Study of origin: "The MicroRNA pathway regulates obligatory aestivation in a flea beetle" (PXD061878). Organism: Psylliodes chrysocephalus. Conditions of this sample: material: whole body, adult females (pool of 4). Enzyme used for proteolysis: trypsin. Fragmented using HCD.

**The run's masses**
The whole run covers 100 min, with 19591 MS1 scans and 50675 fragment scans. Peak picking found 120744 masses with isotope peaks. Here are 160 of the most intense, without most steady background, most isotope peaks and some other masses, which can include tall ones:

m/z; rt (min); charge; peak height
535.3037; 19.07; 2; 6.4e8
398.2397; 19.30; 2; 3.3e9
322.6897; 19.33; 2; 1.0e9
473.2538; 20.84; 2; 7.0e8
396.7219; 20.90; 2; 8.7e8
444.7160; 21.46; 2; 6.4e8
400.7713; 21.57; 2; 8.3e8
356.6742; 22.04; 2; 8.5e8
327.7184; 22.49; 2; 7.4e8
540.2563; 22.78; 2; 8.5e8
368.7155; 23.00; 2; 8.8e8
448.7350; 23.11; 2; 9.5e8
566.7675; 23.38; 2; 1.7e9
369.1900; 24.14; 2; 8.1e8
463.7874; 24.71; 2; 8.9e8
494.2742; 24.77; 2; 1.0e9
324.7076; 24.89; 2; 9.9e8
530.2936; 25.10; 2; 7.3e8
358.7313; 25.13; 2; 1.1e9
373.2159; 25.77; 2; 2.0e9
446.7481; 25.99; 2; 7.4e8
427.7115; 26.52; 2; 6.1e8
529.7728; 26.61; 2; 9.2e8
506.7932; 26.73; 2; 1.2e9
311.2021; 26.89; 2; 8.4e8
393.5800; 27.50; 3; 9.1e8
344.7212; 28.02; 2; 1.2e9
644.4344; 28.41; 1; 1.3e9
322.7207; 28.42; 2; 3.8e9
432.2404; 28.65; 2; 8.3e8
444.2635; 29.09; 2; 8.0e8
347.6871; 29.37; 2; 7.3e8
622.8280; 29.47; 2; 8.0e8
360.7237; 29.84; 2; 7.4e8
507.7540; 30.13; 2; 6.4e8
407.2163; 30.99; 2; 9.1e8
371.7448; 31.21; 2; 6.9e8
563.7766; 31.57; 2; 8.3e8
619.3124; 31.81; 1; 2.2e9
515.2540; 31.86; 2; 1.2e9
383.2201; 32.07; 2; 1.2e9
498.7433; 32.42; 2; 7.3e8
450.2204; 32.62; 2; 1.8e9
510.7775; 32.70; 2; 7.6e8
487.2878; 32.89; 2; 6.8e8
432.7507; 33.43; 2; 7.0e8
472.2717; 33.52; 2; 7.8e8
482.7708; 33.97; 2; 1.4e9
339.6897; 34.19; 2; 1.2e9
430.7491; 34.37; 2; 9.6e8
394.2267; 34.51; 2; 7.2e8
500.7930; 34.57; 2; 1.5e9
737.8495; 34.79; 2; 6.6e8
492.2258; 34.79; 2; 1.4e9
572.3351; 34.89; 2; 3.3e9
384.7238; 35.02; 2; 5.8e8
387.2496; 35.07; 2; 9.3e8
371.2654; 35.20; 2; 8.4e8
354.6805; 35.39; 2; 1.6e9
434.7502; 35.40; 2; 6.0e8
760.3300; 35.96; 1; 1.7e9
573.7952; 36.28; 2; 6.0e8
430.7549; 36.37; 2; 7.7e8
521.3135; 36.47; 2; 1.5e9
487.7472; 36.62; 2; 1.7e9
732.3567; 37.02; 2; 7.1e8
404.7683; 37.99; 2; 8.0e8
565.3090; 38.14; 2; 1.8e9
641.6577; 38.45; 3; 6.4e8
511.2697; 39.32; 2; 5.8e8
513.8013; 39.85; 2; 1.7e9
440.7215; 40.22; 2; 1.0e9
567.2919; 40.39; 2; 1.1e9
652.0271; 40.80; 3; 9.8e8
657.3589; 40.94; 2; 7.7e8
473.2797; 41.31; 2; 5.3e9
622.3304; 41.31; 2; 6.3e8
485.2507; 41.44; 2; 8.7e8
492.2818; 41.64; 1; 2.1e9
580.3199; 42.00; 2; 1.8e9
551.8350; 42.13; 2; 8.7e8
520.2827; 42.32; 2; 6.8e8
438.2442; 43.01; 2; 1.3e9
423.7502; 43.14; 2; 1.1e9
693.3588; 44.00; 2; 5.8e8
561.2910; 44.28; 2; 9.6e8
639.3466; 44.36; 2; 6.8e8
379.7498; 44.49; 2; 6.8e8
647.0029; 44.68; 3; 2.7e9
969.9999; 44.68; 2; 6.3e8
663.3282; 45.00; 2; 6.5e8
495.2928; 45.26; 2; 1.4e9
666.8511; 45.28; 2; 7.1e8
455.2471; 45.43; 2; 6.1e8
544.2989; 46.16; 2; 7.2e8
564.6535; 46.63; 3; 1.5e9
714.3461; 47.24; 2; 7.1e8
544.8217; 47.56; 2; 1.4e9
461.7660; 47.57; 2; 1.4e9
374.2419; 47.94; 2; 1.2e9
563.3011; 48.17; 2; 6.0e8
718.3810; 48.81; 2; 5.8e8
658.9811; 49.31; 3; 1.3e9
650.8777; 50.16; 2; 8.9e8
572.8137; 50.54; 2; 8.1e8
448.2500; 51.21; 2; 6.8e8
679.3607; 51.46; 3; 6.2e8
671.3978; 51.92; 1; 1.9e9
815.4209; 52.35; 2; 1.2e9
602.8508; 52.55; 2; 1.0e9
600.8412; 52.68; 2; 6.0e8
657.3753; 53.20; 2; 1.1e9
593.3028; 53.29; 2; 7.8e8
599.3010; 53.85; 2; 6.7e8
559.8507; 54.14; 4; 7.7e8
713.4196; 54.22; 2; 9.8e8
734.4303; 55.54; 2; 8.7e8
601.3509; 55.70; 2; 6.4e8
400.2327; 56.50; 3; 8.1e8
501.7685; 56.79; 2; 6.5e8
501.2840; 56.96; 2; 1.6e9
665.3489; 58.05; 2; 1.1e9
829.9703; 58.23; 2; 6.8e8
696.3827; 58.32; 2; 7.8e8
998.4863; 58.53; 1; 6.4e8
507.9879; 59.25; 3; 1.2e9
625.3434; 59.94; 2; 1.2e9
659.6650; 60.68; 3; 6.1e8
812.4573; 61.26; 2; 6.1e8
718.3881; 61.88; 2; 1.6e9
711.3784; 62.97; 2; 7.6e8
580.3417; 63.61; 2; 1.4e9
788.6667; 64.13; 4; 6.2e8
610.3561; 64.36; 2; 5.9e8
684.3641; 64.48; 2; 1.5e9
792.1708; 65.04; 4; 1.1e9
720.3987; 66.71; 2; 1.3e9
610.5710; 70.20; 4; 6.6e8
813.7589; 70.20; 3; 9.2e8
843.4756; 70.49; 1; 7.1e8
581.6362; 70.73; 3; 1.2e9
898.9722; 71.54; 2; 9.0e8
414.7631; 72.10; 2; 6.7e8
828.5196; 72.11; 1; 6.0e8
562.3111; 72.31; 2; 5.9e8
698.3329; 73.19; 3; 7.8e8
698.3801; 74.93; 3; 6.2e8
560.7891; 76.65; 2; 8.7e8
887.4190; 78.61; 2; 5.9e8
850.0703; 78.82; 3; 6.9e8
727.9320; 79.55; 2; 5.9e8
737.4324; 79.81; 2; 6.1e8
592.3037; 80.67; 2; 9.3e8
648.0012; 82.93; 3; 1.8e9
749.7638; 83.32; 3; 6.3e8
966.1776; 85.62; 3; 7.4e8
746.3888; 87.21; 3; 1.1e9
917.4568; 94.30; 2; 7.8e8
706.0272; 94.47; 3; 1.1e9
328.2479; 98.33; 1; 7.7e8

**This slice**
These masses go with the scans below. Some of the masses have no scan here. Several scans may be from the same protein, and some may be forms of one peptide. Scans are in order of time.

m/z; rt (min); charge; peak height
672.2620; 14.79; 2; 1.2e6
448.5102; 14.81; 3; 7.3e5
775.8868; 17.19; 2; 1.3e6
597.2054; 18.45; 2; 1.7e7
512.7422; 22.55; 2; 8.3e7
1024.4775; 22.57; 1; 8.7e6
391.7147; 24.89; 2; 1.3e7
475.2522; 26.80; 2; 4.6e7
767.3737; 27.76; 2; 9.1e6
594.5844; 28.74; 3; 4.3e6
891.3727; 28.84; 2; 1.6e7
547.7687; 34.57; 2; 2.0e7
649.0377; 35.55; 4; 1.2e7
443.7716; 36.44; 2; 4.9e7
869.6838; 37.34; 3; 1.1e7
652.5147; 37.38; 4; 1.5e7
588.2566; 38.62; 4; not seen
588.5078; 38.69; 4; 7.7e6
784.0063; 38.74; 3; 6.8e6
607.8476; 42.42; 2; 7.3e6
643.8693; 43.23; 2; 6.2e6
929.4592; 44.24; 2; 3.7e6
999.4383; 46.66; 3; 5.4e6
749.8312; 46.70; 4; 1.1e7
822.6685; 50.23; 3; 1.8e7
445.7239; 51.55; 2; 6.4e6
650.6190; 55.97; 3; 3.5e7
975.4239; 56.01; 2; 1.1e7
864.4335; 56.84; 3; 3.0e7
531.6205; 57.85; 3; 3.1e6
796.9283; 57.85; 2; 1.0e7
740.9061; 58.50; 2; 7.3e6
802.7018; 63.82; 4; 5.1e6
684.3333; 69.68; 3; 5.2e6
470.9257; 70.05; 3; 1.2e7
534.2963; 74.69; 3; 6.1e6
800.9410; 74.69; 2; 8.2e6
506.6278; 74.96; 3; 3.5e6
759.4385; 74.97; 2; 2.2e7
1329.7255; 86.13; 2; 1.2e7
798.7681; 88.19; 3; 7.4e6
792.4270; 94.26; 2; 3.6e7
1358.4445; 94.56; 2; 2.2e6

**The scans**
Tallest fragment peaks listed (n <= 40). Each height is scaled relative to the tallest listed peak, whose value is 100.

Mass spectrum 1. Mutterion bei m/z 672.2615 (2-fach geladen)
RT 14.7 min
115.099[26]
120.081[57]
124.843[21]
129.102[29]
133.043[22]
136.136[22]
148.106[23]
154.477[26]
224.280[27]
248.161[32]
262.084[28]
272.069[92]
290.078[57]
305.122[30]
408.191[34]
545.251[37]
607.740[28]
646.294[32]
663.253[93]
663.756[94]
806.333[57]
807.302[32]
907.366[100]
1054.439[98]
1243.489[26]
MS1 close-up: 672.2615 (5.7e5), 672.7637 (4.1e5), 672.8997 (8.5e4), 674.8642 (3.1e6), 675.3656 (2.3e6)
Ranking:
1) EC(cam)FTC(cam)THC(cam)TK, secure
Annotated peaks:
* 907.366 = y7
* 1054.439 = y8
* 663.756 = p-NH3^2
* 663.253 = p-H2O^2
* 272.069 = b2-H2O
* 120.081 = immonium F
* 290.078 = b2
* 806.333 = y6
* 545.251 = y4
* 408.191 = y3
* 248.161 = y2
* 646.294 = y5
* 129.102 = y1-H2O
* 607.740 = y9^2
* 262.084 = a2
* 133.043 = immonium C(cam)

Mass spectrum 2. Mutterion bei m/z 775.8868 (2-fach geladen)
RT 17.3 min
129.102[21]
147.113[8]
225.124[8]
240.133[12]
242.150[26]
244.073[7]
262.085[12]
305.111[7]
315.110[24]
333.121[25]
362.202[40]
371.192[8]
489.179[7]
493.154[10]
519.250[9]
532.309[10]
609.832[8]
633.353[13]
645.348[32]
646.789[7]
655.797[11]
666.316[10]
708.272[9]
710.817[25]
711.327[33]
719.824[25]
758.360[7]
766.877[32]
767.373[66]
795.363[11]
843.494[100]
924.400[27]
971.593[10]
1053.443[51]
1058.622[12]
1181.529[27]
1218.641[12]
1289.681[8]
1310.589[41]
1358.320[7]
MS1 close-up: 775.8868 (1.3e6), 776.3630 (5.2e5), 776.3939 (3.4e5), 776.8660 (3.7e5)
Ranking:
1) C(cam)TAC(cam)SKPITGIGGTK, secure
Annotated peaks:
* 843.494 = y9
* 767.373 = p-NH3^2
* 362.202 = y4
* 645.348 = y13^2
* 766.877 = p-H2O^2
* 333.121 = b3
* 315.110 = b3-H2O
* 129.102 = y1-H2O
* 633.353 = y7
* 1058.622 = y11
* 1218.641 = y12
* 262.085 = b2
* 532.309 = y6
* 493.154 = b4
* 971.593 = y10
* 708.272 = b6
* 609.832 = y12^2
* 147.113 = y1
* 1289.681 = y13
* 244.073 = b2-H2O

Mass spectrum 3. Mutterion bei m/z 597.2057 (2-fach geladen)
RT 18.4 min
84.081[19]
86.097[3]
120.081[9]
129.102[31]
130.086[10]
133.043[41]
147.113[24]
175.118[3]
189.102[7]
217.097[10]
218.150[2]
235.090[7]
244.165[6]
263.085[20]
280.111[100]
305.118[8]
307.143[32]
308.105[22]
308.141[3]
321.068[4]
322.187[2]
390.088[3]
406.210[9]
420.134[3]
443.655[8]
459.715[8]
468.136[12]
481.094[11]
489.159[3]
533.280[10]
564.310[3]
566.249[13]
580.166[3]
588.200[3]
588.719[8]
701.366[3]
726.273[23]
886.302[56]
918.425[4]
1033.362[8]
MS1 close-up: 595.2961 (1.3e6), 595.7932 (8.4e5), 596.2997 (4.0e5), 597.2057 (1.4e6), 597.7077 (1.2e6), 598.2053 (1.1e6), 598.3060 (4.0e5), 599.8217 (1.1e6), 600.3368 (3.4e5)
Ranking:
1) C(cam)FC(cam)C(cam)C(cam)VC(cam)K, secure
Annotated peaks:
* 280.111 = a2
* 886.302 = y6
* 133.043 = a1
* 307.143 = y2
* 129.102 = y1-H2O
* 147.113 = y1
* 726.273 = y5
* 308.105 = b2
* 84.081 = immonium K-NH3
* 468.136 = b3
* 130.086 = y1-NH3
* 120.081 = immonium F
* 406.210 = y3
* 443.655 = y6^2
* 1033.362 = y7
* 321.068 = int. C(cam)C(cam)
* 588.200 = p-H2O^2
* 580.166 = int. C(cam)C(cam)C(cam)V
* 420.134 = int. C(cam)C(cam)V

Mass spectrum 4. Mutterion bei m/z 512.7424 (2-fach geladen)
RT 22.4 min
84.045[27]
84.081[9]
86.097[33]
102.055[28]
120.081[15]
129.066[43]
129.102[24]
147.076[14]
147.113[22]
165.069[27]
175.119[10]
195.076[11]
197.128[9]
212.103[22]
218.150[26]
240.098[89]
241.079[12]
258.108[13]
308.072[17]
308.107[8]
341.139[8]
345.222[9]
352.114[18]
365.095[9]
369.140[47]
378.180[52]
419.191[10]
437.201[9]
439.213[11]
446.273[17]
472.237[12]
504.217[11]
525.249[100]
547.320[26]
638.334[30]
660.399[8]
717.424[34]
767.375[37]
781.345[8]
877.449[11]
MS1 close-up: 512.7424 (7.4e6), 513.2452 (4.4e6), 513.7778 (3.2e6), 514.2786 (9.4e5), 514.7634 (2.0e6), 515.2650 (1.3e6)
Ranking:
1) EQEIFC(cam)AK, secure
Annotated peaks:
* 525.249 = y4
* 240.098 = b2-H2O
* 378.180 = y3
* 369.140 = b3-H2O
* 767.375 = y6
* 86.097 = immonium L/I
* 638.334 = y5
* 102.055 = a1
* 84.045 = immonium E-H2O
* 218.150 = y2
* 129.102 = y1-H2O
* 147.113 = y1
* 120.081 = immonium F
* 258.108 = b2
* 241.079 = b2-NH3
* 439.213 = y7-H2O^2
* 84.081 = immonium K-NH3
* 308.107 = int. FC(cam)
Likely co-fragmented peptide: M(ox)C(cam)GLTTGLR [z=2] - y1 175.119, b2 308.072, y3 345.222, b3 365.095, y4 446.273, y5 547.320, y6 660.399, y7 717.424

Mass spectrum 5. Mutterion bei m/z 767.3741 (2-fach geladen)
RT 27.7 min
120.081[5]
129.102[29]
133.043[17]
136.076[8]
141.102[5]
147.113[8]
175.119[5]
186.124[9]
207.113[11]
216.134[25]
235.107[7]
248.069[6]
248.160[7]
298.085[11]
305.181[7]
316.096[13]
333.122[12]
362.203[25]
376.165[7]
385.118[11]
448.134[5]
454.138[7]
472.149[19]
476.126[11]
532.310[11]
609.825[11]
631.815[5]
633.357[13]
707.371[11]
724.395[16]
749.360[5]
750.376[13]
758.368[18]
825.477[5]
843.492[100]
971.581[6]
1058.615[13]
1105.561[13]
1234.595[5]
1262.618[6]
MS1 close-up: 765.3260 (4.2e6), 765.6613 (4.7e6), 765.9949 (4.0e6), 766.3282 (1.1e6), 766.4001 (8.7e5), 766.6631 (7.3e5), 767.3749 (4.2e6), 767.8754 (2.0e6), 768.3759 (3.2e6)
Relative to scan 2, the neutral mass is about 17.03 Da lighter. Shared peaks include that scan's y1, y4, y6, y7, y9, y10, y11 and y12^2. Shifted by that mass: that scan's b3 to 316.096, b4 to 476.126.
Ranking:
1) C(pyrocam)TAC(cam)SKPITGIGGTK, favoured
Annotated peaks:
* 843.492 = y9
* 129.102 = y1-H2O
* 216.134 = int. SK
* 362.203 = y4
* 758.368 = p-H2O^2
* 133.043 = immonium C(cam)
* 633.357 = y7
* 316.096 = b3
* 1058.615 = y11
* 333.122 = int. TAC(cam)
* 609.825 = y12^2
* 298.085 = b3-H2O
* 532.310 = y6
* 476.126 = b4
* 147.113 = y1
* 376.165 = int. C(cam)SK
* 305.181 = y3
* 248.160 = y2
* 971.581 = y10
* 248.069 = int. C(cam)S
* 825.477 = y9-H2O
* 448.134 = a4

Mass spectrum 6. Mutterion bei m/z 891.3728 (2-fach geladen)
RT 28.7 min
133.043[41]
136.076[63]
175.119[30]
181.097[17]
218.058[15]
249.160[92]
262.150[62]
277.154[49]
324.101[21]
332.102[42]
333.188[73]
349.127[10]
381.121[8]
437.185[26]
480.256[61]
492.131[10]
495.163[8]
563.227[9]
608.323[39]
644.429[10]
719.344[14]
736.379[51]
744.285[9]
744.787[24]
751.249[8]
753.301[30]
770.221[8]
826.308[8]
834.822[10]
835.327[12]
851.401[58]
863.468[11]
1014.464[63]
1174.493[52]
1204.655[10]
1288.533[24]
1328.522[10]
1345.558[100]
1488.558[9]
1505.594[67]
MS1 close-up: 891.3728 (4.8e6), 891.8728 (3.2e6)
Ranking:
1) IYC(cam)GNC(cam)YDQQFASR, secure
Annotated peaks:
* 1345.558 = y11
* 249.160 = a2
* 333.188 = y3
* 1505.594 = y12
* 136.076 = immonium Y
* 1014.464 = y8
* 262.150 = y2
* 480.256 = y4
* 851.401 = y7
* 1174.493 = y9
* 736.379 = y6
* 277.154 = b2
* 332.102 = int. C(cam)GN
* 133.043 = immonium C(cam)
* 175.119 = y1
* 753.301 = y12^2
* 437.185 = b3
* 744.787 = y12-NH3^2
* 1288.533 = y10
* 324.101 = int. YC(cam)
* 218.058 = int. C(cam)G
* 719.344 = y6-NH3
* 835.327 = y13^2+i
* 834.822 = y13^2
* 1328.522 = y11-NH3
* 492.131 = int. C(cam)GNC(cam)
* 1488.558 = y12-NH3
* 495.163 = int. YC(cam)GN
* 751.249 = b6-NH3
* 381.121 = int. YC(cam)G

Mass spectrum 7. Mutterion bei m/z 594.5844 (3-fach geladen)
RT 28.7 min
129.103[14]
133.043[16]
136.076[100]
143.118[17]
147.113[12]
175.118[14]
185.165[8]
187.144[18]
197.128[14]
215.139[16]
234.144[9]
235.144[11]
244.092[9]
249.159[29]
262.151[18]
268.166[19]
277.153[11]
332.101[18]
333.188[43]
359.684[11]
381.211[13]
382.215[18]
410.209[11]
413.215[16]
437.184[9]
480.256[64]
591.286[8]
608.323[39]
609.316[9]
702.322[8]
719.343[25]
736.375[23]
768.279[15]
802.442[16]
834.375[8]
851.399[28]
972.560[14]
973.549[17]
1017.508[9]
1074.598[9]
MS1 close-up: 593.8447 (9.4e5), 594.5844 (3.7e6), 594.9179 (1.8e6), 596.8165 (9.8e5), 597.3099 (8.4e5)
The same neutral mass as scan 6, at another charge and at about the same time. The peaks in common include that scan's b2, b3, y1, y2, y3, y4, y6 and y7.
Ranking:
1) IYC(cam)GNC(cam)YDQQFASR, secure
Annotated peaks:
* 136.076 = immonium Y
* 480.256 = y4
* 333.188 = y3
* 249.159 = a2
* 851.399 = y7
* 719.343 = y6-NH3
* 736.375 = y6
* 262.151 = y2
* 332.101 = int. C(cam)GN
* 133.043 = immonium C(cam)
* 768.279 = b6
* 175.118 = y1
* 359.684 = y6-H2O^2
* 277.153 = b2
* 437.184 = b3
* 244.092 = int. DQ
* 834.375 = y7-NH3
* 591.286 = y5-NH3

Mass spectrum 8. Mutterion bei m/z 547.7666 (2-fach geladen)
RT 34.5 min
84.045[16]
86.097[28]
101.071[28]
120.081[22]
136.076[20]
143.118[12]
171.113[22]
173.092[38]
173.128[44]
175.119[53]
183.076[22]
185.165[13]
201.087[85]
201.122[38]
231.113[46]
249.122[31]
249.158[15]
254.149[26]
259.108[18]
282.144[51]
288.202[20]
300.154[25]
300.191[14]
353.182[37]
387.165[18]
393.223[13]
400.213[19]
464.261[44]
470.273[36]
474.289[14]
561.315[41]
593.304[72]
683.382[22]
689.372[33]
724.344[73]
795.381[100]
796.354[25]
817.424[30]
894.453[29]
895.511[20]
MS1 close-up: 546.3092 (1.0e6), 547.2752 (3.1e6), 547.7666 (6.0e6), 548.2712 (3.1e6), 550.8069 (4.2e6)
Ranking:
1) EAVAMEAFAR, secure
Annotated peaks:
* 795.381 = y7
* 201.087 = b2
* 724.344 = y6
* 593.304 = y5
* 175.119 = y1
* 282.144 = b3-H2O
* 464.261 = y4
* 173.092 = a2
* 353.182 = b4-H2O
* 894.453 = y8
* 300.154 = b3
* 183.076 = b2-H2O
* 171.113 = int. AV
* 120.081 = immonium F
* 84.045 = immonium E-H2O
* 393.223 = y3
* 143.118 = int. AV-CO

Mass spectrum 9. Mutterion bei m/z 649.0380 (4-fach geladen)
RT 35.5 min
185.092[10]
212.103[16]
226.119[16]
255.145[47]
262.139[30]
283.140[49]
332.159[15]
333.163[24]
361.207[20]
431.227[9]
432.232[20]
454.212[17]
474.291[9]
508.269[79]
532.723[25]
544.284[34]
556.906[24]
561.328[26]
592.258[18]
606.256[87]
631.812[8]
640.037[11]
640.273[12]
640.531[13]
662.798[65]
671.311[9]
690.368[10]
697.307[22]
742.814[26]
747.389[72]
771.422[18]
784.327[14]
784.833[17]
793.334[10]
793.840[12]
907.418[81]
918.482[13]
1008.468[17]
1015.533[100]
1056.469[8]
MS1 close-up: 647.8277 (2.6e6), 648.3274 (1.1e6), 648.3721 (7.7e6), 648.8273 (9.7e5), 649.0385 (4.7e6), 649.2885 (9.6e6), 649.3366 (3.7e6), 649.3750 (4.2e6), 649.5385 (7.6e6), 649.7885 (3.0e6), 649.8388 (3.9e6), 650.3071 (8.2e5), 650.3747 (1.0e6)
Ranking:
1) DKHWHEAC(cam)FLC(cam)TTC(cam)GESLVDK, secure
Annotated peaks:
* 606.256 = b9^2
* 907.418 = y8
* 747.389 = y7
* 662.798 = b10^2
* 262.139 = y2
* 742.814 = b11^2
* 561.328 = y5
* 532.723 = b8^2
* 361.207 = y3
* 1008.468 = y9
* 454.212 = y8^2
* 784.833 = b12-H2O^2+i
* 226.119 = b2-H2O
* 784.327 = b12-H2O^2
* 793.840 = b12^2+i
* 690.368 = y6
* 793.334 = b12^2
* 474.291 = y4
Likely co-fragmented peptide: GPGAPFGGLPGQSR [z=2] - b3 212.103, b4 283.140, y5 544.284, y9 918.482, y10 1015.533

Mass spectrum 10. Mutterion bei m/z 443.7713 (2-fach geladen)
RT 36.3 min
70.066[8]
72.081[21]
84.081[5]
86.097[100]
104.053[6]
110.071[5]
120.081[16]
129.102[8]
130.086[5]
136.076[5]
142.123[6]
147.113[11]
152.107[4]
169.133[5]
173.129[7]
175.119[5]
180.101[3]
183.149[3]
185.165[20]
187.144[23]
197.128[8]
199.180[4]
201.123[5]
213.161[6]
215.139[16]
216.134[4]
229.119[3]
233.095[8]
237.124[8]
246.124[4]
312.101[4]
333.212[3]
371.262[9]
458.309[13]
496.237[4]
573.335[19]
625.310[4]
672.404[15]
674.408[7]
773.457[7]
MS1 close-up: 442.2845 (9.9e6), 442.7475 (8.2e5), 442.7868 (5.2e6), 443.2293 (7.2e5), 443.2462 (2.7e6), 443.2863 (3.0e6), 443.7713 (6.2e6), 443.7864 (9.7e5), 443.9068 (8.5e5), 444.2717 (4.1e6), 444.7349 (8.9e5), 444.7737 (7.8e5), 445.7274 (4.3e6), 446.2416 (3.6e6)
Ranking:
1) LTVDAVLR, secure
Annotated peaks:
* 86.097 = immonium L/I
* 187.144 = a2
* 72.081 = immonium V
* 185.165 = int. VL-CO
* 573.335 = y5
* 215.139 = b2
* 672.404 = y6
* 458.309 = y4
* 197.128 = b2-H2O
* 173.129 = int. TV-CO
* 773.457 = y7
* 213.161 = int. VL
* 175.119 = y1
* 201.123 = int. TV

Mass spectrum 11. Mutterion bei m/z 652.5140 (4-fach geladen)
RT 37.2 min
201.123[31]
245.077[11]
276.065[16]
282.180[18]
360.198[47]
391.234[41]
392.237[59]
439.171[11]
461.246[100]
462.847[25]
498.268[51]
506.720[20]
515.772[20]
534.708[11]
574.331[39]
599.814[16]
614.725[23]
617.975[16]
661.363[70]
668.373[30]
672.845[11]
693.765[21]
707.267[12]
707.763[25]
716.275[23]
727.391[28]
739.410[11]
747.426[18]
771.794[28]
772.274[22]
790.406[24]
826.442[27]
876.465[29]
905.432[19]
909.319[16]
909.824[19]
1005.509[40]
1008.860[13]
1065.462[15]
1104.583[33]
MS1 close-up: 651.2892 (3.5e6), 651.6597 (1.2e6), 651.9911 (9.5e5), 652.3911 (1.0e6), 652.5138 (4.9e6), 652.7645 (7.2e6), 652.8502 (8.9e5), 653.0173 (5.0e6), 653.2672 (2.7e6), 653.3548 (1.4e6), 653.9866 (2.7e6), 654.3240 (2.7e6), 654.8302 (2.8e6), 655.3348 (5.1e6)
Ranking:
1) DWHGQHFC(cam)C(cam)WQC(cam)DESLTGQR, secure
Annotated peaks:
* 461.246 = y4
* 661.363 = y6
* 360.198 = y3
* 574.331 = y5
* 201.123 = int. SL
* 771.794 = b11^2
* 707.763 = b10^2
* 790.406 = y7
* 614.725 = b9^2
* 716.275 = b16^3
* 905.432 = y8
* 909.824 = b13^2+i
* 276.065 = int. C(cam)D
* 909.319 = b13^2
* 1065.462 = y9
* 245.077 = int. DE
* 439.171 = b3
* 534.708 = b8^2

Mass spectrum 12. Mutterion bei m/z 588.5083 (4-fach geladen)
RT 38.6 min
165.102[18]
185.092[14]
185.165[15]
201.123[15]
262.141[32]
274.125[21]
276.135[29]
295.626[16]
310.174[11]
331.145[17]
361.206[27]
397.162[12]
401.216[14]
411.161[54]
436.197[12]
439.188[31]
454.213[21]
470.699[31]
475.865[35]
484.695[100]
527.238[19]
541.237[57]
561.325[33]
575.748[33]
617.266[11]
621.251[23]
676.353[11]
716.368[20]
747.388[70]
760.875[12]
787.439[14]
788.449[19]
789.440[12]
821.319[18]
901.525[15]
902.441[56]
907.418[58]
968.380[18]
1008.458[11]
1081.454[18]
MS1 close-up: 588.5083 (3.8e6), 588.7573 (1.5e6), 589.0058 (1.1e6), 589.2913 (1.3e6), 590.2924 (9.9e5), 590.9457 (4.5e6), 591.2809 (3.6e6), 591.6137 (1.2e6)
Ranking:
1) HWHEAC(cam)FLC(cam)TTC(cam)GESLVDK at M+1, secure
Annotated peaks:
* 484.695 = b7^2
* 747.388 = y7
* 907.418 = y8
* 541.237 = b8^2
* 411.161 = b6^2
* 561.325 = y5
* 262.141 = y2
* 361.206 = y3
* 621.251 = b9^2
* 454.213 = y8^2
* 968.380 = b7
* 821.319 = b6
* 331.145 = b5^2
* 295.626 = b4^2
* 201.123 = int. SL
* 1008.458 = y9

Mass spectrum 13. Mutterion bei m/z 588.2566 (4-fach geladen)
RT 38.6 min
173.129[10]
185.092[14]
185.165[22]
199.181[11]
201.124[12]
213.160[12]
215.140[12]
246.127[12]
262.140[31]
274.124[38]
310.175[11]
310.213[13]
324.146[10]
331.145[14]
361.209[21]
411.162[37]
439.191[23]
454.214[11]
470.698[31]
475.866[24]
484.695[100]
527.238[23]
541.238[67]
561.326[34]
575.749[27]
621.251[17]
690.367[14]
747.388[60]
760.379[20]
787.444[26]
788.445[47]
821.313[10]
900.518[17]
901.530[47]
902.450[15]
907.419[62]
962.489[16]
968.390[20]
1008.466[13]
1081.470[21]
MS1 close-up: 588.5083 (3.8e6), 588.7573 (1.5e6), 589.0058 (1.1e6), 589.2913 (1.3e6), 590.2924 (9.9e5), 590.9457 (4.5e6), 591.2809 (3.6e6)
Against scan 9, this peptide measures about 243.13 Da lighter. The peaks in common include scan 9's y2, y3, y5, y6, y7, y8, y8^2 and y9. Shifted by that mass, divided by the ion's charge: scan 9's b8^2 to 411.162 (b6^2 here), b9^2 to 484.695 (b7^2 here), b10^2 to 541.238 (b8^2 here), b11^2 to 621.251 (b9^2 here).
Ranking:
1) HWHEAC(cam)FLC(cam)TTC(cam)GESLVDK, secure
Annotated peaks:
* 484.695 = b7^2
* 541.238 = b8^2
* 907.419 = y8
* 747.388 = y7
* 274.124 = int. LC(cam)
* 411.162 = b6^2
* 561.326 = y5
* 262.140 = y2
* 185.165 = int. LV-CO
* 1081.470 = b8
* 361.209 = y3
* 968.390 = b7
* 621.251 = b9^2
* 690.367 = y6
* 331.145 = b5^2
* 1008.466 = y9
* 246.127 = int. LC(cam)-CO
* 201.124 = int. SL
* 213.160 = int. LV
* 454.214 = y8^2
* 324.146 = b2
* 173.129 = int. SL-CO
* 821.313 = b6

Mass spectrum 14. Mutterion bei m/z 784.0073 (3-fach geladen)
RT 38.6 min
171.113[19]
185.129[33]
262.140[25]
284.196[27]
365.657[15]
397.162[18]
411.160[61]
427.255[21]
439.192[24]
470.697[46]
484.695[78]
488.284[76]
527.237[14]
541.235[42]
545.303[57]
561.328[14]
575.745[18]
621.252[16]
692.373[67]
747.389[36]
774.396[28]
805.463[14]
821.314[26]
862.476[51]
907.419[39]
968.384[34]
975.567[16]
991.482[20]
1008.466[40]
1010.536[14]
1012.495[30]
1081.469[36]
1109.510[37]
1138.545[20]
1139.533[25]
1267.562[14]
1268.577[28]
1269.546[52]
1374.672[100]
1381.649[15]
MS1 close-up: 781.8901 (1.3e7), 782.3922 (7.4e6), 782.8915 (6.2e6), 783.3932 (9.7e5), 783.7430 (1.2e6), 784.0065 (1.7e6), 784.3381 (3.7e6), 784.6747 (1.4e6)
Same neutral mass as scan 13, at another charge and at about the same time. The peaks in common include scan 13's b8, b8^2, b9^2, y2, y5, y7, y8 and y9.
Ranking:
1) HWHEAC(cam)FLC(cam)TTC(cam)GESLVDK, secure
Annotated peaks:
* 484.695 = b7^2
* 411.160 = b6^2
* 1269.546 = y11
* 541.235 = b8^2
* 1008.466 = y9
* 907.419 = y8
* 1109.510 = y10
* 1081.469 = b8
* 747.389 = y7
* 968.384 = b7
* 821.314 = b6
* 262.140 = y2
* 621.252 = b9^2
* 561.328 = y5

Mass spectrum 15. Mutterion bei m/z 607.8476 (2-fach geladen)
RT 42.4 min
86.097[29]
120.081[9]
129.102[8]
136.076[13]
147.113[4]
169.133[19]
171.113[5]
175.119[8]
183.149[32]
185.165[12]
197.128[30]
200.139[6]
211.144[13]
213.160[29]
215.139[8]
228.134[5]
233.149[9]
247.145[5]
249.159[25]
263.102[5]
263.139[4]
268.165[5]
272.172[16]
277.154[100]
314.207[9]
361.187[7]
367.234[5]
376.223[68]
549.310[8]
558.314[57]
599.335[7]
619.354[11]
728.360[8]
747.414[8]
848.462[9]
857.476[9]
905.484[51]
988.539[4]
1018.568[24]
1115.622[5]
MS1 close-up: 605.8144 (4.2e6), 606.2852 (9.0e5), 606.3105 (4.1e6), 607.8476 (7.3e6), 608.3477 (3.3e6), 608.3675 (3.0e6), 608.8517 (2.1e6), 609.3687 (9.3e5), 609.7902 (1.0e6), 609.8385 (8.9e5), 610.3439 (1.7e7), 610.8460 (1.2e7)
Ranking:
1) VPIGTQSFIPR, secure
Annotated peaks:
* 558.314 = y10^2
* 905.484 = y8
* 183.149 = int. PI-CO
* 197.128 = b2
* 86.097 = immonium L/I
* 1018.568 = y9
* 169.133 = a2
* 272.172 = y2
* 211.144 = int. PI
* 619.354 = y5
* 120.081 = immonium F
* 848.462 = y7
* 549.310 = y10-H2O^2
* 747.414 = y6
* 175.119 = y1
* 599.335 = p-NH3^2
* 1115.622 = y10
* 268.165 = int. PIG
* 171.113 = int. IG
* 367.234 = b4

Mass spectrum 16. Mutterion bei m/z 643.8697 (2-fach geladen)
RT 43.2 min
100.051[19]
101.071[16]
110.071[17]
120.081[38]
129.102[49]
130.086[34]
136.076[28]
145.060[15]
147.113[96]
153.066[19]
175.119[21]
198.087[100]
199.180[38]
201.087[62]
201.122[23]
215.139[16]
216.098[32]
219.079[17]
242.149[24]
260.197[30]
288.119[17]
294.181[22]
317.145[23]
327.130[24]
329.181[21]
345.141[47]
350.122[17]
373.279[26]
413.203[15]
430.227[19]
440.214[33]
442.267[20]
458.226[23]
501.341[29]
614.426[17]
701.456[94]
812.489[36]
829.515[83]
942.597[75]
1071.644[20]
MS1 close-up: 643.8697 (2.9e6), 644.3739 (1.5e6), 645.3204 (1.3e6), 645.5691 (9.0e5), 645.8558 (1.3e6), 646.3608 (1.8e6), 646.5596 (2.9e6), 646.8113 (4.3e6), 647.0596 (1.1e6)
Ranking:
1) GSAELQSIQLIK, secure
Annotated peaks:
* 198.087 = b3-H2O
* 147.113 = y1
* 701.456 = y6
* 829.515 = y7
* 942.597 = y8
* 201.087 = int. AE
* 129.102 = y1-H2O
* 345.141 = b4
* 812.489 = y7-NH3
* 130.086 = y1-NH3
* 440.214 = b5-H2O
* 216.098 = b3
* 260.197 = y2
* 501.341 = y4
* 373.279 = y3
* 327.130 = b4-H2O
* 242.149 = int. LQ
* 317.145 = a4
* 201.122 = int. SI
* 458.226 = b5
* 329.181 = int. LQS
* 442.267 = int. LQSI
* 1071.644 = y9
* 430.227 = a5
* 614.426 = y5
* 288.119 = int. SAE
* 101.071 = immonium Q
* 145.060 = b2

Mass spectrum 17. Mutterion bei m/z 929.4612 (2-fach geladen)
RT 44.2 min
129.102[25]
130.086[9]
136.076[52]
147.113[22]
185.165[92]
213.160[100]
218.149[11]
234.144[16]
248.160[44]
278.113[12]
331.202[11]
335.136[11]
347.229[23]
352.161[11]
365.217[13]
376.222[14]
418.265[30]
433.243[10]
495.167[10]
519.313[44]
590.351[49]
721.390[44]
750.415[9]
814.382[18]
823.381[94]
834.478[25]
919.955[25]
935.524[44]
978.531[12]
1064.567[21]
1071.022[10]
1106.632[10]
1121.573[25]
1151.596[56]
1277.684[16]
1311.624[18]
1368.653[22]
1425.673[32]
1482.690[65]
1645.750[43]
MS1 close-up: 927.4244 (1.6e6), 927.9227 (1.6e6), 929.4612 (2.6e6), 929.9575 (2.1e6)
Ranking:
1) IVYGGGC(cam)SETLMATAVTK, secure
Annotated peaks:
* 213.160 = b2
* 823.381 = y16^2
* 185.165 = a2
* 1482.690 = y15
* 1151.596 = y11
* 136.076 = immonium Y
* 590.351 = y6
* 721.390 = y7
* 935.524 = y9
* 248.160 = y2
* 519.313 = y5
* 1645.750 = y16
* 1425.673 = y14
* 418.265 = y4
* 129.102 = y1-H2O
* 834.478 = y8
* 347.229 = y3
* 147.113 = y1
* 1368.653 = y13
* 1064.567 = y10
* 1311.624 = y12
* 814.382 = y16-H2O^2
* 376.222 = b3
* 278.113 = int. YGG
* 335.136 = int. YGGG
* 433.243 = b4
* 130.086 = y1-NH3

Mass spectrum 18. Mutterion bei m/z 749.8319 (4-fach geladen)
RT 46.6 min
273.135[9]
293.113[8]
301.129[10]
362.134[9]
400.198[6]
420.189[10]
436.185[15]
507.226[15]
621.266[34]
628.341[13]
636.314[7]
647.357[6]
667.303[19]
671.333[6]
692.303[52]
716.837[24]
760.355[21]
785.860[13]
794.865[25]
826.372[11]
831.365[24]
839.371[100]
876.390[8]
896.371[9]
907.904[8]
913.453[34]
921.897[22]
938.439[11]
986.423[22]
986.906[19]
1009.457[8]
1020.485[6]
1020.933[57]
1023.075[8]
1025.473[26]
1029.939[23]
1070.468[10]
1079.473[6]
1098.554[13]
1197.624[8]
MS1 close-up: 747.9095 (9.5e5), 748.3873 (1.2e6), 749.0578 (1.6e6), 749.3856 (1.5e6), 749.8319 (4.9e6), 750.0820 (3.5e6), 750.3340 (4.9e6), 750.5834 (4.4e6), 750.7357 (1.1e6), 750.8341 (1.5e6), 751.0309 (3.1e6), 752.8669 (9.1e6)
Ranking:
1) YVLRDEHPYC(cam)VSC(cam)YESVFANAC(cam)EK, secure
Annotated peaks:
* 839.371 = y7
* 1020.933 = b16-H2O^2
* 692.303 = y6
* 913.453 = b7
* 621.266 = y5
* 1025.473 = y9
* 716.837 = b11^2
* 831.365 = b13-H2O^2
* 1029.939 = b16^2
* 921.897 = b14^2
* 986.423 = b15^2
* 760.355 = b12^2
* 667.303 = b10^2
* 436.185 = y3
* 507.226 = y4
* 938.439 = y8
* 420.189 = y7^2
* 1070.468 = b17-H2O^2
* 293.113 = int. YE
* 1079.473 = b17^2
* 647.357 = b5

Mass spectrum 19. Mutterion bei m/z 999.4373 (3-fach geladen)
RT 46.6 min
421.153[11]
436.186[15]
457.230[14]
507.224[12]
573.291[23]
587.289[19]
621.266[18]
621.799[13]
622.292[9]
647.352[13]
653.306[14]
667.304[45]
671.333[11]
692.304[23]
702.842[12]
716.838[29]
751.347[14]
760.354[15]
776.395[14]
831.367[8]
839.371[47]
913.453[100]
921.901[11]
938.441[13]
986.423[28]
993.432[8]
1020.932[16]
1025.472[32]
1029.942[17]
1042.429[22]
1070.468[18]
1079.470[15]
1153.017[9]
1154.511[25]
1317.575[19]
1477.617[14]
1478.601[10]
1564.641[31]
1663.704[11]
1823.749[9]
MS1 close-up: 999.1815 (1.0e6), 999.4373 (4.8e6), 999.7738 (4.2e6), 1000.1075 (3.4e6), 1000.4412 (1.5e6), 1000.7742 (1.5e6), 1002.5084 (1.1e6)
The same neutral mass as scan 18, in a different charge state and at about the same time. Recurring here: that scan's b17^2, y3, y4, y5, y6, y7, y8 and y9.
Ranking:
1) YVLRDEHPYC(cam)VSC(cam)YESVFANAC(cam)EK, secure
Annotated peaks:
* 913.453 = b7
* 839.371 = y7
* 667.304 = b10^2
* 1025.472 = y9
* 1564.641 = y13
* 716.838 = b11^2
* 986.423 = b15^2
* 1154.511 = y10
* 692.304 = y6
* 1042.429 = y17^2
* 1317.575 = y11
* 587.289 = b9^2
* 621.266 = y5
* 1070.468 = b17-H2O^2
* 1029.942 = b16^2
* 1020.932 = b16-H2O^2
* 436.186 = y3
* 1079.470 = b17^2
* 760.354 = b12^2
* 776.395 = b6
* 751.347 = b12-H2O^2
* 1477.617 = y12
* 457.230 = b7^2
* 647.352 = b5
* 938.441 = y8
* 507.224 = y4
* 921.901 = b14^2
* 421.153 = int. PYC(cam)
* 1663.704 = y14
* 1823.749 = y15
* 1153.017 = b18^2
* 993.432 = p-H2O^3
* 831.367 = b13-H2O^2

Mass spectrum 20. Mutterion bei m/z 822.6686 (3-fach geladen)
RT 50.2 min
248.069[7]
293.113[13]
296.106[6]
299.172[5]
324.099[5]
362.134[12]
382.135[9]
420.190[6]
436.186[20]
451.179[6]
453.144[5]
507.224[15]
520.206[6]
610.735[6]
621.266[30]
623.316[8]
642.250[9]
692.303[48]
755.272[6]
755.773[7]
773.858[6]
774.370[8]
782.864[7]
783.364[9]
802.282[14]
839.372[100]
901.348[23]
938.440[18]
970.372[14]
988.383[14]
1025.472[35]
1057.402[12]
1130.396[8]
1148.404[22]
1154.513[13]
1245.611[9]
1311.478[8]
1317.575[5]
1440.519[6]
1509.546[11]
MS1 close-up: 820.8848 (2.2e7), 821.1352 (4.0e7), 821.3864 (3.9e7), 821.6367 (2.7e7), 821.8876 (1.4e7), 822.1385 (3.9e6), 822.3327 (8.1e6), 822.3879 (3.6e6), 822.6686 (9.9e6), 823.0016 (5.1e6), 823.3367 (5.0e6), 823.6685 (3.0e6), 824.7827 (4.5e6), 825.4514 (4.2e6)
Ranking:
1) DEHPYC(cam)VSC(cam)YESVFANAC(cam)EK at M+1, secure
Annotated peaks:
* 839.372 = y7
* 692.303 = y6
* 1025.472 = y9
* 621.266 = y5
* 901.348 = b7
* 1148.404 = b9
* 436.186 = y3
* 938.440 = y8
* 507.224 = y4
* 988.383 = b8
* 970.372 = b8-H2O
* 802.282 = b6
* 293.113 = int. YE
* 1154.513 = y10
* 1509.546 = b12-H2O
* 642.250 = b5
* 382.135 = b3
* 1311.478 = b10
* 1130.396 = b9-H2O
* 248.069 = int. SC(cam)
* 755.773 = b12-H2O^2+i
* 296.106 = int. YC(cam)-CO
* 755.272 = b12-H2O^2
* 451.179 = b7^2
* 420.190 = y7^2
* 1440.519 = b11
* 453.144 = int. C(cam)YE
* 324.099 = int. YC(cam)
* 1317.575 = y11

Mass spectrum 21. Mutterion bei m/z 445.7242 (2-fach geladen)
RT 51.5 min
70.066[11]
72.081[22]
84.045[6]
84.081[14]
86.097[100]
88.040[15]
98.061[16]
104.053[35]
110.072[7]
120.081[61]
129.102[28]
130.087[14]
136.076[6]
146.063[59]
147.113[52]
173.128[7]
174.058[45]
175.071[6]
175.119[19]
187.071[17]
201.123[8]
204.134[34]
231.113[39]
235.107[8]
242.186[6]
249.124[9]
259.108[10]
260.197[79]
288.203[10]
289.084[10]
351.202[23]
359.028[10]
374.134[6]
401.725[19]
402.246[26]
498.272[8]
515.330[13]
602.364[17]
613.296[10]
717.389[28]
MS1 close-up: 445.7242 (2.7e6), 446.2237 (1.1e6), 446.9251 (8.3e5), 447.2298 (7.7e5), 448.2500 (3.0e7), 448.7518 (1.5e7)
Ranking:
1) (ac)-MDSINLR, secure
Annotated peaks:
* 86.097 = immonium L/I
* 146.063 = a1
* 174.058 = b1
* 104.053 = immonium M
* 717.389 = y6
* 402.246 = y3
* 175.119 = y1
* 602.364 = y5
* 88.040 = immonium D
* 515.330 = y4
* 288.203 = y2
* 289.084 = b2

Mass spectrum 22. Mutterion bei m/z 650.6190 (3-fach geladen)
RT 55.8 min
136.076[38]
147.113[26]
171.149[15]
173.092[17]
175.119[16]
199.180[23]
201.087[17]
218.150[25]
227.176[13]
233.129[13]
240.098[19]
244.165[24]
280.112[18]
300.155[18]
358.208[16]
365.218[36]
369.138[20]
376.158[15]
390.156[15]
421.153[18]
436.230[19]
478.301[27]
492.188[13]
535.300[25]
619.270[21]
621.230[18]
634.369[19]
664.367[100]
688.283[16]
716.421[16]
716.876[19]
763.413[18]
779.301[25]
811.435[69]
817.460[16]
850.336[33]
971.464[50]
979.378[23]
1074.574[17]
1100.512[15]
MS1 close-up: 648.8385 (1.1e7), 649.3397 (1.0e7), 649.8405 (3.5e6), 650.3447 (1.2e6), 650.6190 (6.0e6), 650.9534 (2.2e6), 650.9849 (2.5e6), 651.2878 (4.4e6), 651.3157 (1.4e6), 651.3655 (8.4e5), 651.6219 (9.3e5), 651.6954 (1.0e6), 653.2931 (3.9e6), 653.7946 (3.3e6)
Ranking:
1) DDKPYC(cam)AEC(cam)FGELFAK, secure
Annotated peaks:
* 664.367 = y6
* 811.435 = y7
* 971.464 = y8
* 136.076 = immonium Y
* 365.218 = y3
* 850.336 = b7
* 478.301 = y4
* 147.113 = y1
* 218.150 = y2
* 779.301 = b6
* 979.378 = b8
* 619.270 = b5
* 421.153 = int. PYC(cam)
* 300.155 = int. GEL
* 621.230 = int. PYC(cam)AE
* 173.092 = int. AE-CO
* 201.087 = int. AE
* 1100.512 = y9
* 390.156 = b6^2
* 492.188 = int. PYC(cam)A

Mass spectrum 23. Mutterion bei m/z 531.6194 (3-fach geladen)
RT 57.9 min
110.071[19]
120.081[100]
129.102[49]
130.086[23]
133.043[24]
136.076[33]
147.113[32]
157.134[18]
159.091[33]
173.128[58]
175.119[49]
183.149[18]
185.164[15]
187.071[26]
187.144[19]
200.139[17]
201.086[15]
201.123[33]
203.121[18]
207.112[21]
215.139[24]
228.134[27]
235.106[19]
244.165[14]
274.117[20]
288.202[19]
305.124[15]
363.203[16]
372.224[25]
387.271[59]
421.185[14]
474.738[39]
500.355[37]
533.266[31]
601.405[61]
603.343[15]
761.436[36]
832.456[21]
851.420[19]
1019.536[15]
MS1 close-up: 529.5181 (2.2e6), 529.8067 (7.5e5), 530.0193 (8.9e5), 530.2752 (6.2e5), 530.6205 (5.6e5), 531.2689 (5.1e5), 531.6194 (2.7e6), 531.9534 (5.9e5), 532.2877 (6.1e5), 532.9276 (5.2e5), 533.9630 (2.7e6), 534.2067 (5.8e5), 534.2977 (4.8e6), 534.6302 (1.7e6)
Ranking:
1) FSGVALGEAC(cam)TIVIR, secure
Annotated peaks:
* 120.081 = immonium F
* 601.405 = y5
* 387.271 = y3
* 175.119 = y1
* 500.355 = y4
* 761.436 = y6
* 228.134 = int. GVA
* 133.043 = immonium C(cam)
* 207.112 = a2
* 274.117 = b3-H2O
* 288.202 = y2
* 235.106 = b2

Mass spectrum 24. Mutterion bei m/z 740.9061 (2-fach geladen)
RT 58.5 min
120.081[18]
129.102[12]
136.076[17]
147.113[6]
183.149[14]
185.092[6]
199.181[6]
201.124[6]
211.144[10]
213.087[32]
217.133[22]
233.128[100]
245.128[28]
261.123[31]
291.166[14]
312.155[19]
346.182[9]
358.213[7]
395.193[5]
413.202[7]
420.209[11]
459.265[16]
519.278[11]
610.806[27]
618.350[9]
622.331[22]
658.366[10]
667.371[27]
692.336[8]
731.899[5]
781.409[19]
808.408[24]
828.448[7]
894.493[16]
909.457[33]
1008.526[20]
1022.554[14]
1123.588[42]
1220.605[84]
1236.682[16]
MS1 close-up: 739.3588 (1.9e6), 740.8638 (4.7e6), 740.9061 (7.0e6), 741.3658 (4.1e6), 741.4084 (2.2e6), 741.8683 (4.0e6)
Ranking:
1) FPLTQLYVVEGSK, secure
Annotated peaks:
* 245.128 = b2
* 667.371 = y12^2
* 217.133 = a2
* 781.409 = y7
* 120.081 = immonium F
* 136.076 = immonium Y
* 459.265 = b4
* 894.493 = y8
* 1236.682 = y11
* 1022.554 = y9
* 291.166 = y3
* 129.102 = y1-H2O
* 519.278 = y5
* 420.209 = y4
* 658.366 = y12-H2O^2
* 618.350 = y6
* 358.213 = b3
* 147.113 = y1
* 731.899 = p-H2O^2

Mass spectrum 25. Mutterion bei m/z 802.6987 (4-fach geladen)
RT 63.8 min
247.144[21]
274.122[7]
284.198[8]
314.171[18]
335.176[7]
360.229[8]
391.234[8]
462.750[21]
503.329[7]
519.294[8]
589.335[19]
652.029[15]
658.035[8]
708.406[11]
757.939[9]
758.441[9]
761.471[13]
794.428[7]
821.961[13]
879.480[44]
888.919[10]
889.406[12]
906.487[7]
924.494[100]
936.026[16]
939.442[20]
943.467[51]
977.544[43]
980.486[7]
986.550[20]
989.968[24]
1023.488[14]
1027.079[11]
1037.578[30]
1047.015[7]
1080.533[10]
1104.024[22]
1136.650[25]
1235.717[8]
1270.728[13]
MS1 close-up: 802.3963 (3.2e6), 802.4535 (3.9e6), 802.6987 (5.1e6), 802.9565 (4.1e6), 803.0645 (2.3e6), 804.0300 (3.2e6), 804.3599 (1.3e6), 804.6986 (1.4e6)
Ranking: unassigned

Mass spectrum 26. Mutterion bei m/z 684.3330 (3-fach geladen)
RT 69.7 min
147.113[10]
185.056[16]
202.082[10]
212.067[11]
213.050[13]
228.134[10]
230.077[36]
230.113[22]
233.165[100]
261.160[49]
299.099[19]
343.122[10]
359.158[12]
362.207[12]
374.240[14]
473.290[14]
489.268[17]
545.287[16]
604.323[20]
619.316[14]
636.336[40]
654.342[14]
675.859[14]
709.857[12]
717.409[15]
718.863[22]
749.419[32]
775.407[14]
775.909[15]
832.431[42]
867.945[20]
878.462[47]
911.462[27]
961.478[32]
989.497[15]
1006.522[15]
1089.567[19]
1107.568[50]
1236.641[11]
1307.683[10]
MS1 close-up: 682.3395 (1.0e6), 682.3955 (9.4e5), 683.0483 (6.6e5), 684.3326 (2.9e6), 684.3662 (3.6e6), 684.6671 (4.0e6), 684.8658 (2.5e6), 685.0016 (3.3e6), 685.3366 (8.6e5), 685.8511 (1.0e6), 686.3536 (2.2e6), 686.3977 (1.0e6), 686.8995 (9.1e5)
Ranking:
1) DNSANLEAFKEDLMNIAR, secure
Annotated peaks:
* 832.431 = y7
* 230.077 = b2
* 961.478 = y8
* 911.462 = y16^2
* 718.863 = y12^2
* 867.945 = y15^2
* 604.323 = y5
* 1089.567 = y9
* 299.099 = b3-H2O
* 545.287 = y9^2
* 775.909 = y13^2+i
* 717.409 = y6
* 775.407 = y13^2
* 654.342 = y11^2
* 213.050 = b2-NH3
* 709.857 = y12-H2O^2
* 1236.641 = y10
* 212.067 = b2-H2O
* 1307.683 = y11
* 202.082 = a2
* 228.134 = int. NL
Likely co-fragmented peptide: FLTQEIFDNLK [z=2] - y1 147.113, b2 261.160, b3 362.207, y3 374.240, y4 489.268, y5 636.336, y6 749.419, y7 878.462, y8 1006.522, y9 1107.568

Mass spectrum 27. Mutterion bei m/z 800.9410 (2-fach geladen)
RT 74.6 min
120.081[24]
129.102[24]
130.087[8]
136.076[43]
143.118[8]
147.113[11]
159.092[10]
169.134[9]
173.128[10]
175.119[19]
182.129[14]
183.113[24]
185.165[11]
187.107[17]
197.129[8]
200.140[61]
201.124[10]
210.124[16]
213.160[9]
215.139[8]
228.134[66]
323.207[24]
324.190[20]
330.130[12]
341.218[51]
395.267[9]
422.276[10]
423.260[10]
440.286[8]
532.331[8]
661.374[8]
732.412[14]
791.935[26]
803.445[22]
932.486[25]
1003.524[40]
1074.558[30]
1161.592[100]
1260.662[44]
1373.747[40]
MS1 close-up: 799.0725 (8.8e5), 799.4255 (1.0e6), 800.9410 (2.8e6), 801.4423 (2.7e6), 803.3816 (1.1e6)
Ranking:
1) QVLVSAAEAAEMILR, secure
Annotated peaks:
* 1161.592 = y11
* 228.134 = b2
* 200.140 = a2
* 341.218 = b3
* 1260.662 = y12
* 1003.524 = y9
* 1373.747 = y13
* 1074.558 = y10
* 791.935 = p-H2O^2
* 932.486 = y8
* 323.207 = b3-H2O
* 803.445 = y7
* 324.190 = b3-NH3
* 175.119 = y1
* 187.107 = int. VS
* 210.124 = b2-H2O
* 732.412 = y6
* 185.165 = int. VL-CO
* 423.260 = b4-NH3
* 422.276 = b4-H2O
* 213.160 = int. VL
* 532.331 = y4
* 440.286 = b4
* 661.374 = y5

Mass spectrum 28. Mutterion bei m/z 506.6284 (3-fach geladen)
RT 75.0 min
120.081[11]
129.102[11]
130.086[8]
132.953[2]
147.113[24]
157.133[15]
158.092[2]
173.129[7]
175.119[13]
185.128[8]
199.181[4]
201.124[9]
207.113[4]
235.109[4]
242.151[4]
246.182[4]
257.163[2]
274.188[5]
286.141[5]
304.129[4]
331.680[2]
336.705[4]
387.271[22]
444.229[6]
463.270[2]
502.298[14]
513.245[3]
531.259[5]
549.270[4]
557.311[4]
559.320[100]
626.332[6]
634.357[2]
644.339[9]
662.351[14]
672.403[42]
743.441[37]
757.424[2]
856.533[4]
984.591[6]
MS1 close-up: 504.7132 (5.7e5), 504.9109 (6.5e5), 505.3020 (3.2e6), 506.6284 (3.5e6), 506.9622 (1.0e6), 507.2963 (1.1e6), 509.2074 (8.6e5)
Ranking:
1) LSSFVGAIAIGDLVR, secure
Annotated peaks:
* 559.320 = y5
* 672.403 = y6
* 743.441 = y7
* 387.271 = y3
* 157.133 = int. AI-CO
* 662.351 = b7
* 502.298 = y4
* 175.119 = y1
* 120.081 = immonium F
* 201.124 = b2
* 644.339 = b7-H2O
* 185.128 = int. AI
* 173.129 = a2
* 984.591 = y10
* 286.141 = int. IGD
* 274.188 = y2
* 242.151 = int. GAI
* 235.109 = int. SF
* 856.533 = y8
* 336.705 = y6^2
* 207.113 = int. SF-CO
* 757.424 = b8-H2O
* 634.357 = a7
* 158.092 = y1-NH3
* 257.163 = y2-NH3

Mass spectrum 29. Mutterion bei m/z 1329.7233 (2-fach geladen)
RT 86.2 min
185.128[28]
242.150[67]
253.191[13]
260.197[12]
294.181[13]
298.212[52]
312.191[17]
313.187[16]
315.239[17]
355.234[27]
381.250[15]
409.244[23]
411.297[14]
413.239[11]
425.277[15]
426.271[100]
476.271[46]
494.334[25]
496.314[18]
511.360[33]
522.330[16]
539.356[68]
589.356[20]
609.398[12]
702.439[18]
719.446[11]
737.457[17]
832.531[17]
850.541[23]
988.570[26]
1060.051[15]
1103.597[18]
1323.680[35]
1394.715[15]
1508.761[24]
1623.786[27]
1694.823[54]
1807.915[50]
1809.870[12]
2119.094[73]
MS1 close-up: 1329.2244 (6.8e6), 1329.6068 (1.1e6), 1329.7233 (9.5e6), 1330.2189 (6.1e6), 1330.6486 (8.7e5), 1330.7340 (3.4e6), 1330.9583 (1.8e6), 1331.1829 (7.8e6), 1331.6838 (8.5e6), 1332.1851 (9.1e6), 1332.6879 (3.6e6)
Ranking:
1) ALLQLPTIIADNAGYDSAQLISELK at M+1, secure
Annotated peaks:
* 426.271 = b4
* 2119.094 = y20
* 539.356 = b5
* 242.150 = int. LQ
* 1694.823 = y16
* 298.212 = b3
* 1807.915 = y17
* 476.271 = y4
* 1323.680 = y12
* 511.360 = a5
* 185.128 = b2
* 1623.786 = y15
* 355.234 = int. LLQ
* 988.570 = y9
* 1508.761 = y14
* 850.541 = b8
* 409.244 = b4-NH3
* 589.356 = y5
* 702.439 = y6
* 1103.597 = y10
* 496.314 = int. PTIIA
* 737.457 = b7
* 832.531 = b8-H2O
* 312.191 = int. LPT
* 522.330 = b5-NH3
* 313.187 = int. AQL
* 1060.051 = y20^2
* 1394.715 = y13
* 425.277 = int. LPTI
* 294.181 = int. LPT-H2O
* 260.197 = y2
* 719.446 = b7-H2O
* 413.239 = int. IIAD

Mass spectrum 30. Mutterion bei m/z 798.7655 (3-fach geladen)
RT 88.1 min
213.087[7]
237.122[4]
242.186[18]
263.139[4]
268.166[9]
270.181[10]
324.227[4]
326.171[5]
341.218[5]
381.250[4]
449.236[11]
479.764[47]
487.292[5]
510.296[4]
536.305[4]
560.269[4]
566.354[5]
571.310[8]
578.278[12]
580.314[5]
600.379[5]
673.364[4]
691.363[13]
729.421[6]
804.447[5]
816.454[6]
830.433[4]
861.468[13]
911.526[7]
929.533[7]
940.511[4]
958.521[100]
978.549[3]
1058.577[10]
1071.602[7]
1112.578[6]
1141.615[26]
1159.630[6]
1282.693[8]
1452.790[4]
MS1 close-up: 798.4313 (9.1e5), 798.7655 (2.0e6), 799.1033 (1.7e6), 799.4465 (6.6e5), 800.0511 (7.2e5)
Ranking: unassigned

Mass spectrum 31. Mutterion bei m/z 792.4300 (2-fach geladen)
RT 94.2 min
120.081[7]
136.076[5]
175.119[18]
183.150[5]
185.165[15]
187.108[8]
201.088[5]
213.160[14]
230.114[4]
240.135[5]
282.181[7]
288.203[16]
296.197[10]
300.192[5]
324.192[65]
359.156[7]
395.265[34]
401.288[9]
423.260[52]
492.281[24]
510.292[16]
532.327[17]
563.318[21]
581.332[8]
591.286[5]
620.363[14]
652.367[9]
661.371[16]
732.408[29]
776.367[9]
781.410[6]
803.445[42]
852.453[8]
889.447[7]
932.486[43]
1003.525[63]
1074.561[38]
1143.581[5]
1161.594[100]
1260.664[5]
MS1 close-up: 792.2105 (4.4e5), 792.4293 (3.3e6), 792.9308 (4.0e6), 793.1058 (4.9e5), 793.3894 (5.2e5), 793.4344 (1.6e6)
Compared with scan 27, the neutral mass is about 17.02 Da lighter. Recurring here: that scan's y5, y6, y7, y8, y9, y10, y11 and y12. Moved by the same mass: that scan's b3 to 324.192, b4 to 423.260.
Ranking:
1) (pyro)-QVLVSAAEAAEMILR, secure
Annotated peaks:
* 1161.594 = y11
* 324.192 = b3
* 1003.525 = y9
* 423.260 = b4
* 932.486 = y8
* 803.445 = y7
* 1074.561 = y10
* 395.265 = a4
* 732.408 = y6
* 492.281 = b5-H2O
* 563.318 = b6-H2O
* 175.119 = y1
* 532.327 = y4
* 661.371 = y5
* 288.203 = y2
* 510.292 = b5
* 185.165 = int. VL-CO
* 213.160 = int. VL
* 296.197 = a3
* 401.288 = y3
* 652.367 = b7
* 187.108 = int. VS
* 581.332 = b6
* 852.453 = b9
* 359.156 = int. SAAE
* 282.181 = int. LVS-H2O
* 781.410 = b8
* 1260.664 = y12
* 1143.581 = y11-H2O
* 300.192 = int. LVS
* 201.088 = int. AE
* 230.114 = int. SAA

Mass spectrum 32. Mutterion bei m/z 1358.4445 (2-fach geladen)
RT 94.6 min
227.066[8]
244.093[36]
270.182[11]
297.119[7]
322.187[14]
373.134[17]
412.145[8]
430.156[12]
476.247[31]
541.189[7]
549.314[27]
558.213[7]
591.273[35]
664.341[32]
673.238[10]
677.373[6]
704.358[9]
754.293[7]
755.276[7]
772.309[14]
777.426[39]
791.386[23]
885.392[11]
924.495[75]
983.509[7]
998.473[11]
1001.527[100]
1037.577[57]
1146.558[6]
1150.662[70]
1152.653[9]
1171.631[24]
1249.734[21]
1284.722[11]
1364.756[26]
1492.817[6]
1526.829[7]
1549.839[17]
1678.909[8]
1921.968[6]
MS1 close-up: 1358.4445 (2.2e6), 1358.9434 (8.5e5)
Ranking: unassigned

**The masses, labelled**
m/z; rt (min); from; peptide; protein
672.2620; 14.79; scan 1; EC(cam)FTC(cam)THC(cam)TK; Four and a half LIM domains protein 2 (A0A9P0GF47)
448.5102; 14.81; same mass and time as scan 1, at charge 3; EC(cam)FTC(cam)THC(cam)TK; Four and a half LIM domains protein 2 (A0A9P0GF47)
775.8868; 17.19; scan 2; C(cam)TAC(cam)SKPITGIGGTK; Four and a half LIM domains protein 2 (A0A9P0GF47)
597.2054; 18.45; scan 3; C(cam)FC(cam)C(cam)C(cam)VC(cam)K; Four and a half LIM domains protein 2 (A0A9P0GF47)
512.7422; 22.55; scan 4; EQEIFC(cam)AK; Four and a half LIM domains protein 2 (A0A9P0GF47)
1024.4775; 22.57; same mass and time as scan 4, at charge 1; EQEIFC(cam)AK; Four and a half LIM domains protein 2 (A0A9P0GF47)
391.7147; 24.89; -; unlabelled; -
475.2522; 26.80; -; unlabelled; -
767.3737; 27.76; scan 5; C(pyrocam)TAC(cam)SKPITGIGGTK (uncertain); Four and a half LIM domains protein 2 (A0A9P0GF47), if the peptide is right
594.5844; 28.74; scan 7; IYC(cam)GNC(cam)YDQQFASR; Four and a half LIM domains protein 2 (A0A9P0GF47)
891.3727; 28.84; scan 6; IYC(cam)GNC(cam)YDQQFASR; Four and a half LIM domains protein 2 (A0A9P0GF47)
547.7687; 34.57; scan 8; EAVAMEAFAR; T-complex protein 1 subunit beta (A0A9P0G3Q7)
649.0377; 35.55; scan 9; DKHWHEAC(cam)FLC(cam)TTC(cam)GESLVDK; Four and a half LIM domains protein 2 (A0A9P0GF47)
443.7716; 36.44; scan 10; LTVDAVLR; T-complex protein 1 subunit beta (A0A9P0G3Q7)
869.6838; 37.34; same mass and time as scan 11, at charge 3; DWHGQHFC(cam)C(cam)WQC(cam)DESLTGQR; Four and a half LIM domains protein 2 (A0A9P0GF47)
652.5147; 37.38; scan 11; DWHGQHFC(cam)C(cam)WQC(cam)DESLTGQR; Four and a half LIM domains protein 2 (A0A9P0GF47)
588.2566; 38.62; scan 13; HWHEAC(cam)FLC(cam)TTC(cam)GESLVDK; Four and a half LIM domains protein 2 (A0A9P0GF47)
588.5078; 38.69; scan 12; HWHEAC(cam)FLC(cam)TTC(cam)GESLVDK at M+1; Four and a half LIM domains protein 2 (A0A9P0GF47)
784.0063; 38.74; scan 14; HWHEAC(cam)FLC(cam)TTC(cam)GESLVDK; Four and a half LIM domains protein 2 (A0A9P0GF47)
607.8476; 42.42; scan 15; VPIGTQSFIPR; Four and a half LIM domains protein 2 (A0A9P0GF47)
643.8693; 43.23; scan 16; GSAELQSIQLIK; T-complex protein 1 subunit beta (A0A9P0G3Q7)
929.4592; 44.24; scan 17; IVYGGGC(cam)SETLMATAVTK; T-complex protein 1 subunit beta (A0A9P0G3Q7)
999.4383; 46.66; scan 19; YVLRDEHPYC(cam)VSC(cam)YESVFANAC(cam)EK; Four and a half LIM domains protein 2 (A0A9P0GF47)
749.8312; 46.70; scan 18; YVLRDEHPYC(cam)VSC(cam)YESVFANAC(cam)EK; Four and a half LIM domains protein 2 (A0A9P0GF47)
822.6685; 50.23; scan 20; DEHPYC(cam)VSC(cam)YESVFANAC(cam)EK at M+1; Four and a half LIM domains protein 2 (A0A9P0GF47)
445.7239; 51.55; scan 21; (ac)-MDSINLR; CAAX prenyl protease (A0A9P0CI65)
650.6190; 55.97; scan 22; DDKPYC(cam)AEC(cam)FGELFAK; Four and a half LIM domains protein 2 (A0A9P0GF47)
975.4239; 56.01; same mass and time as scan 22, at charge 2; DDKPYC(cam)AEC(cam)FGELFAK; Four and a half LIM domains protein 2 (A0A9P0GF47)
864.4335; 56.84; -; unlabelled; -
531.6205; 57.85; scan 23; FSGVALGEAC(cam)TIVIR; T-complex protein 1 subunit beta (A0A9P0G3Q7)
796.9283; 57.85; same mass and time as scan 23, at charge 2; FSGVALGEAC(cam)TIVIR; T-complex protein 1 subunit beta (A0A9P0G3Q7)
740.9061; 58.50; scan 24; FPLTQLYVVEGSK; CAAX prenyl protease (A0A9P0CI65)
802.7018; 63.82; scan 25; unlabelled; -
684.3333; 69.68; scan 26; DNSANLEAFKEDLMNIAR; T-complex protein 1 subunit beta (A0A9P0G3Q7)
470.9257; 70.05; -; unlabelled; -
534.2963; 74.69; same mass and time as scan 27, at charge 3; QVLVSAAEAAEMILR; T-complex protein 1 subunit beta (A0A9P0G3Q7)
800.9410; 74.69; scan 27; QVLVSAAEAAEMILR; T-complex protein 1 subunit beta (A0A9P0G3Q7)
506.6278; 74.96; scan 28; LSSFVGAIAIGDLVR; T-complex protein 1 subunit beta (A0A9P0G3Q7)
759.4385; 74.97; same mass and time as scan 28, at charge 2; LSSFVGAIAIGDLVR; T-complex protein 1 subunit beta (A0A9P0G3Q7)
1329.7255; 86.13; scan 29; ALLQLPTIIADNAGYDSAQLISELK at M+1; T-complex protein 1 subunit beta (A0A9P0G3Q7)
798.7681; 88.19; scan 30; unlabelled; -
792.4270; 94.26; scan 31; (pyro)-QVLVSAAEAAEMILR; T-complex protein 1 subunit beta (A0A9P0G3Q7)
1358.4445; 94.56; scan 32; unlabelled; -

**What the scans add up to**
- Scans 1, 2, 3, 4, 6, 7, 9, 11, 12, 13, 14, 15, 18, 19, 20 and 22: 12 peptides of Four and a half LIM domains protein 2 (PSYICH_LOCUS9701, A0A9P0GF47). These scans cover residues 141-184, 200-220, 229-242, 268-294, 326-335, 346-361 and 363-377 of its 423 residues. Scan 5 may belong here too.
- Scans 8, 10, 16, 17, 23, 26, 27, 28, 29 and 31: 9 peptides of T-complex protein 1 subunit beta (PSYICH_LOCUS1455, A0A9P0G3Q7). These scans cover residues 24-38, 146-163, 181-188, 191-202, 361-375, 405-422, 431-465 and 501-515 of its 534 residues.
- Scans 21 and 24: 2 peptides of CAAX prenyl protease (PSYICH_LOCUS4900, A0A9P0CI65). These scans cover residues 1-7 and 238-250 of its 436 residues.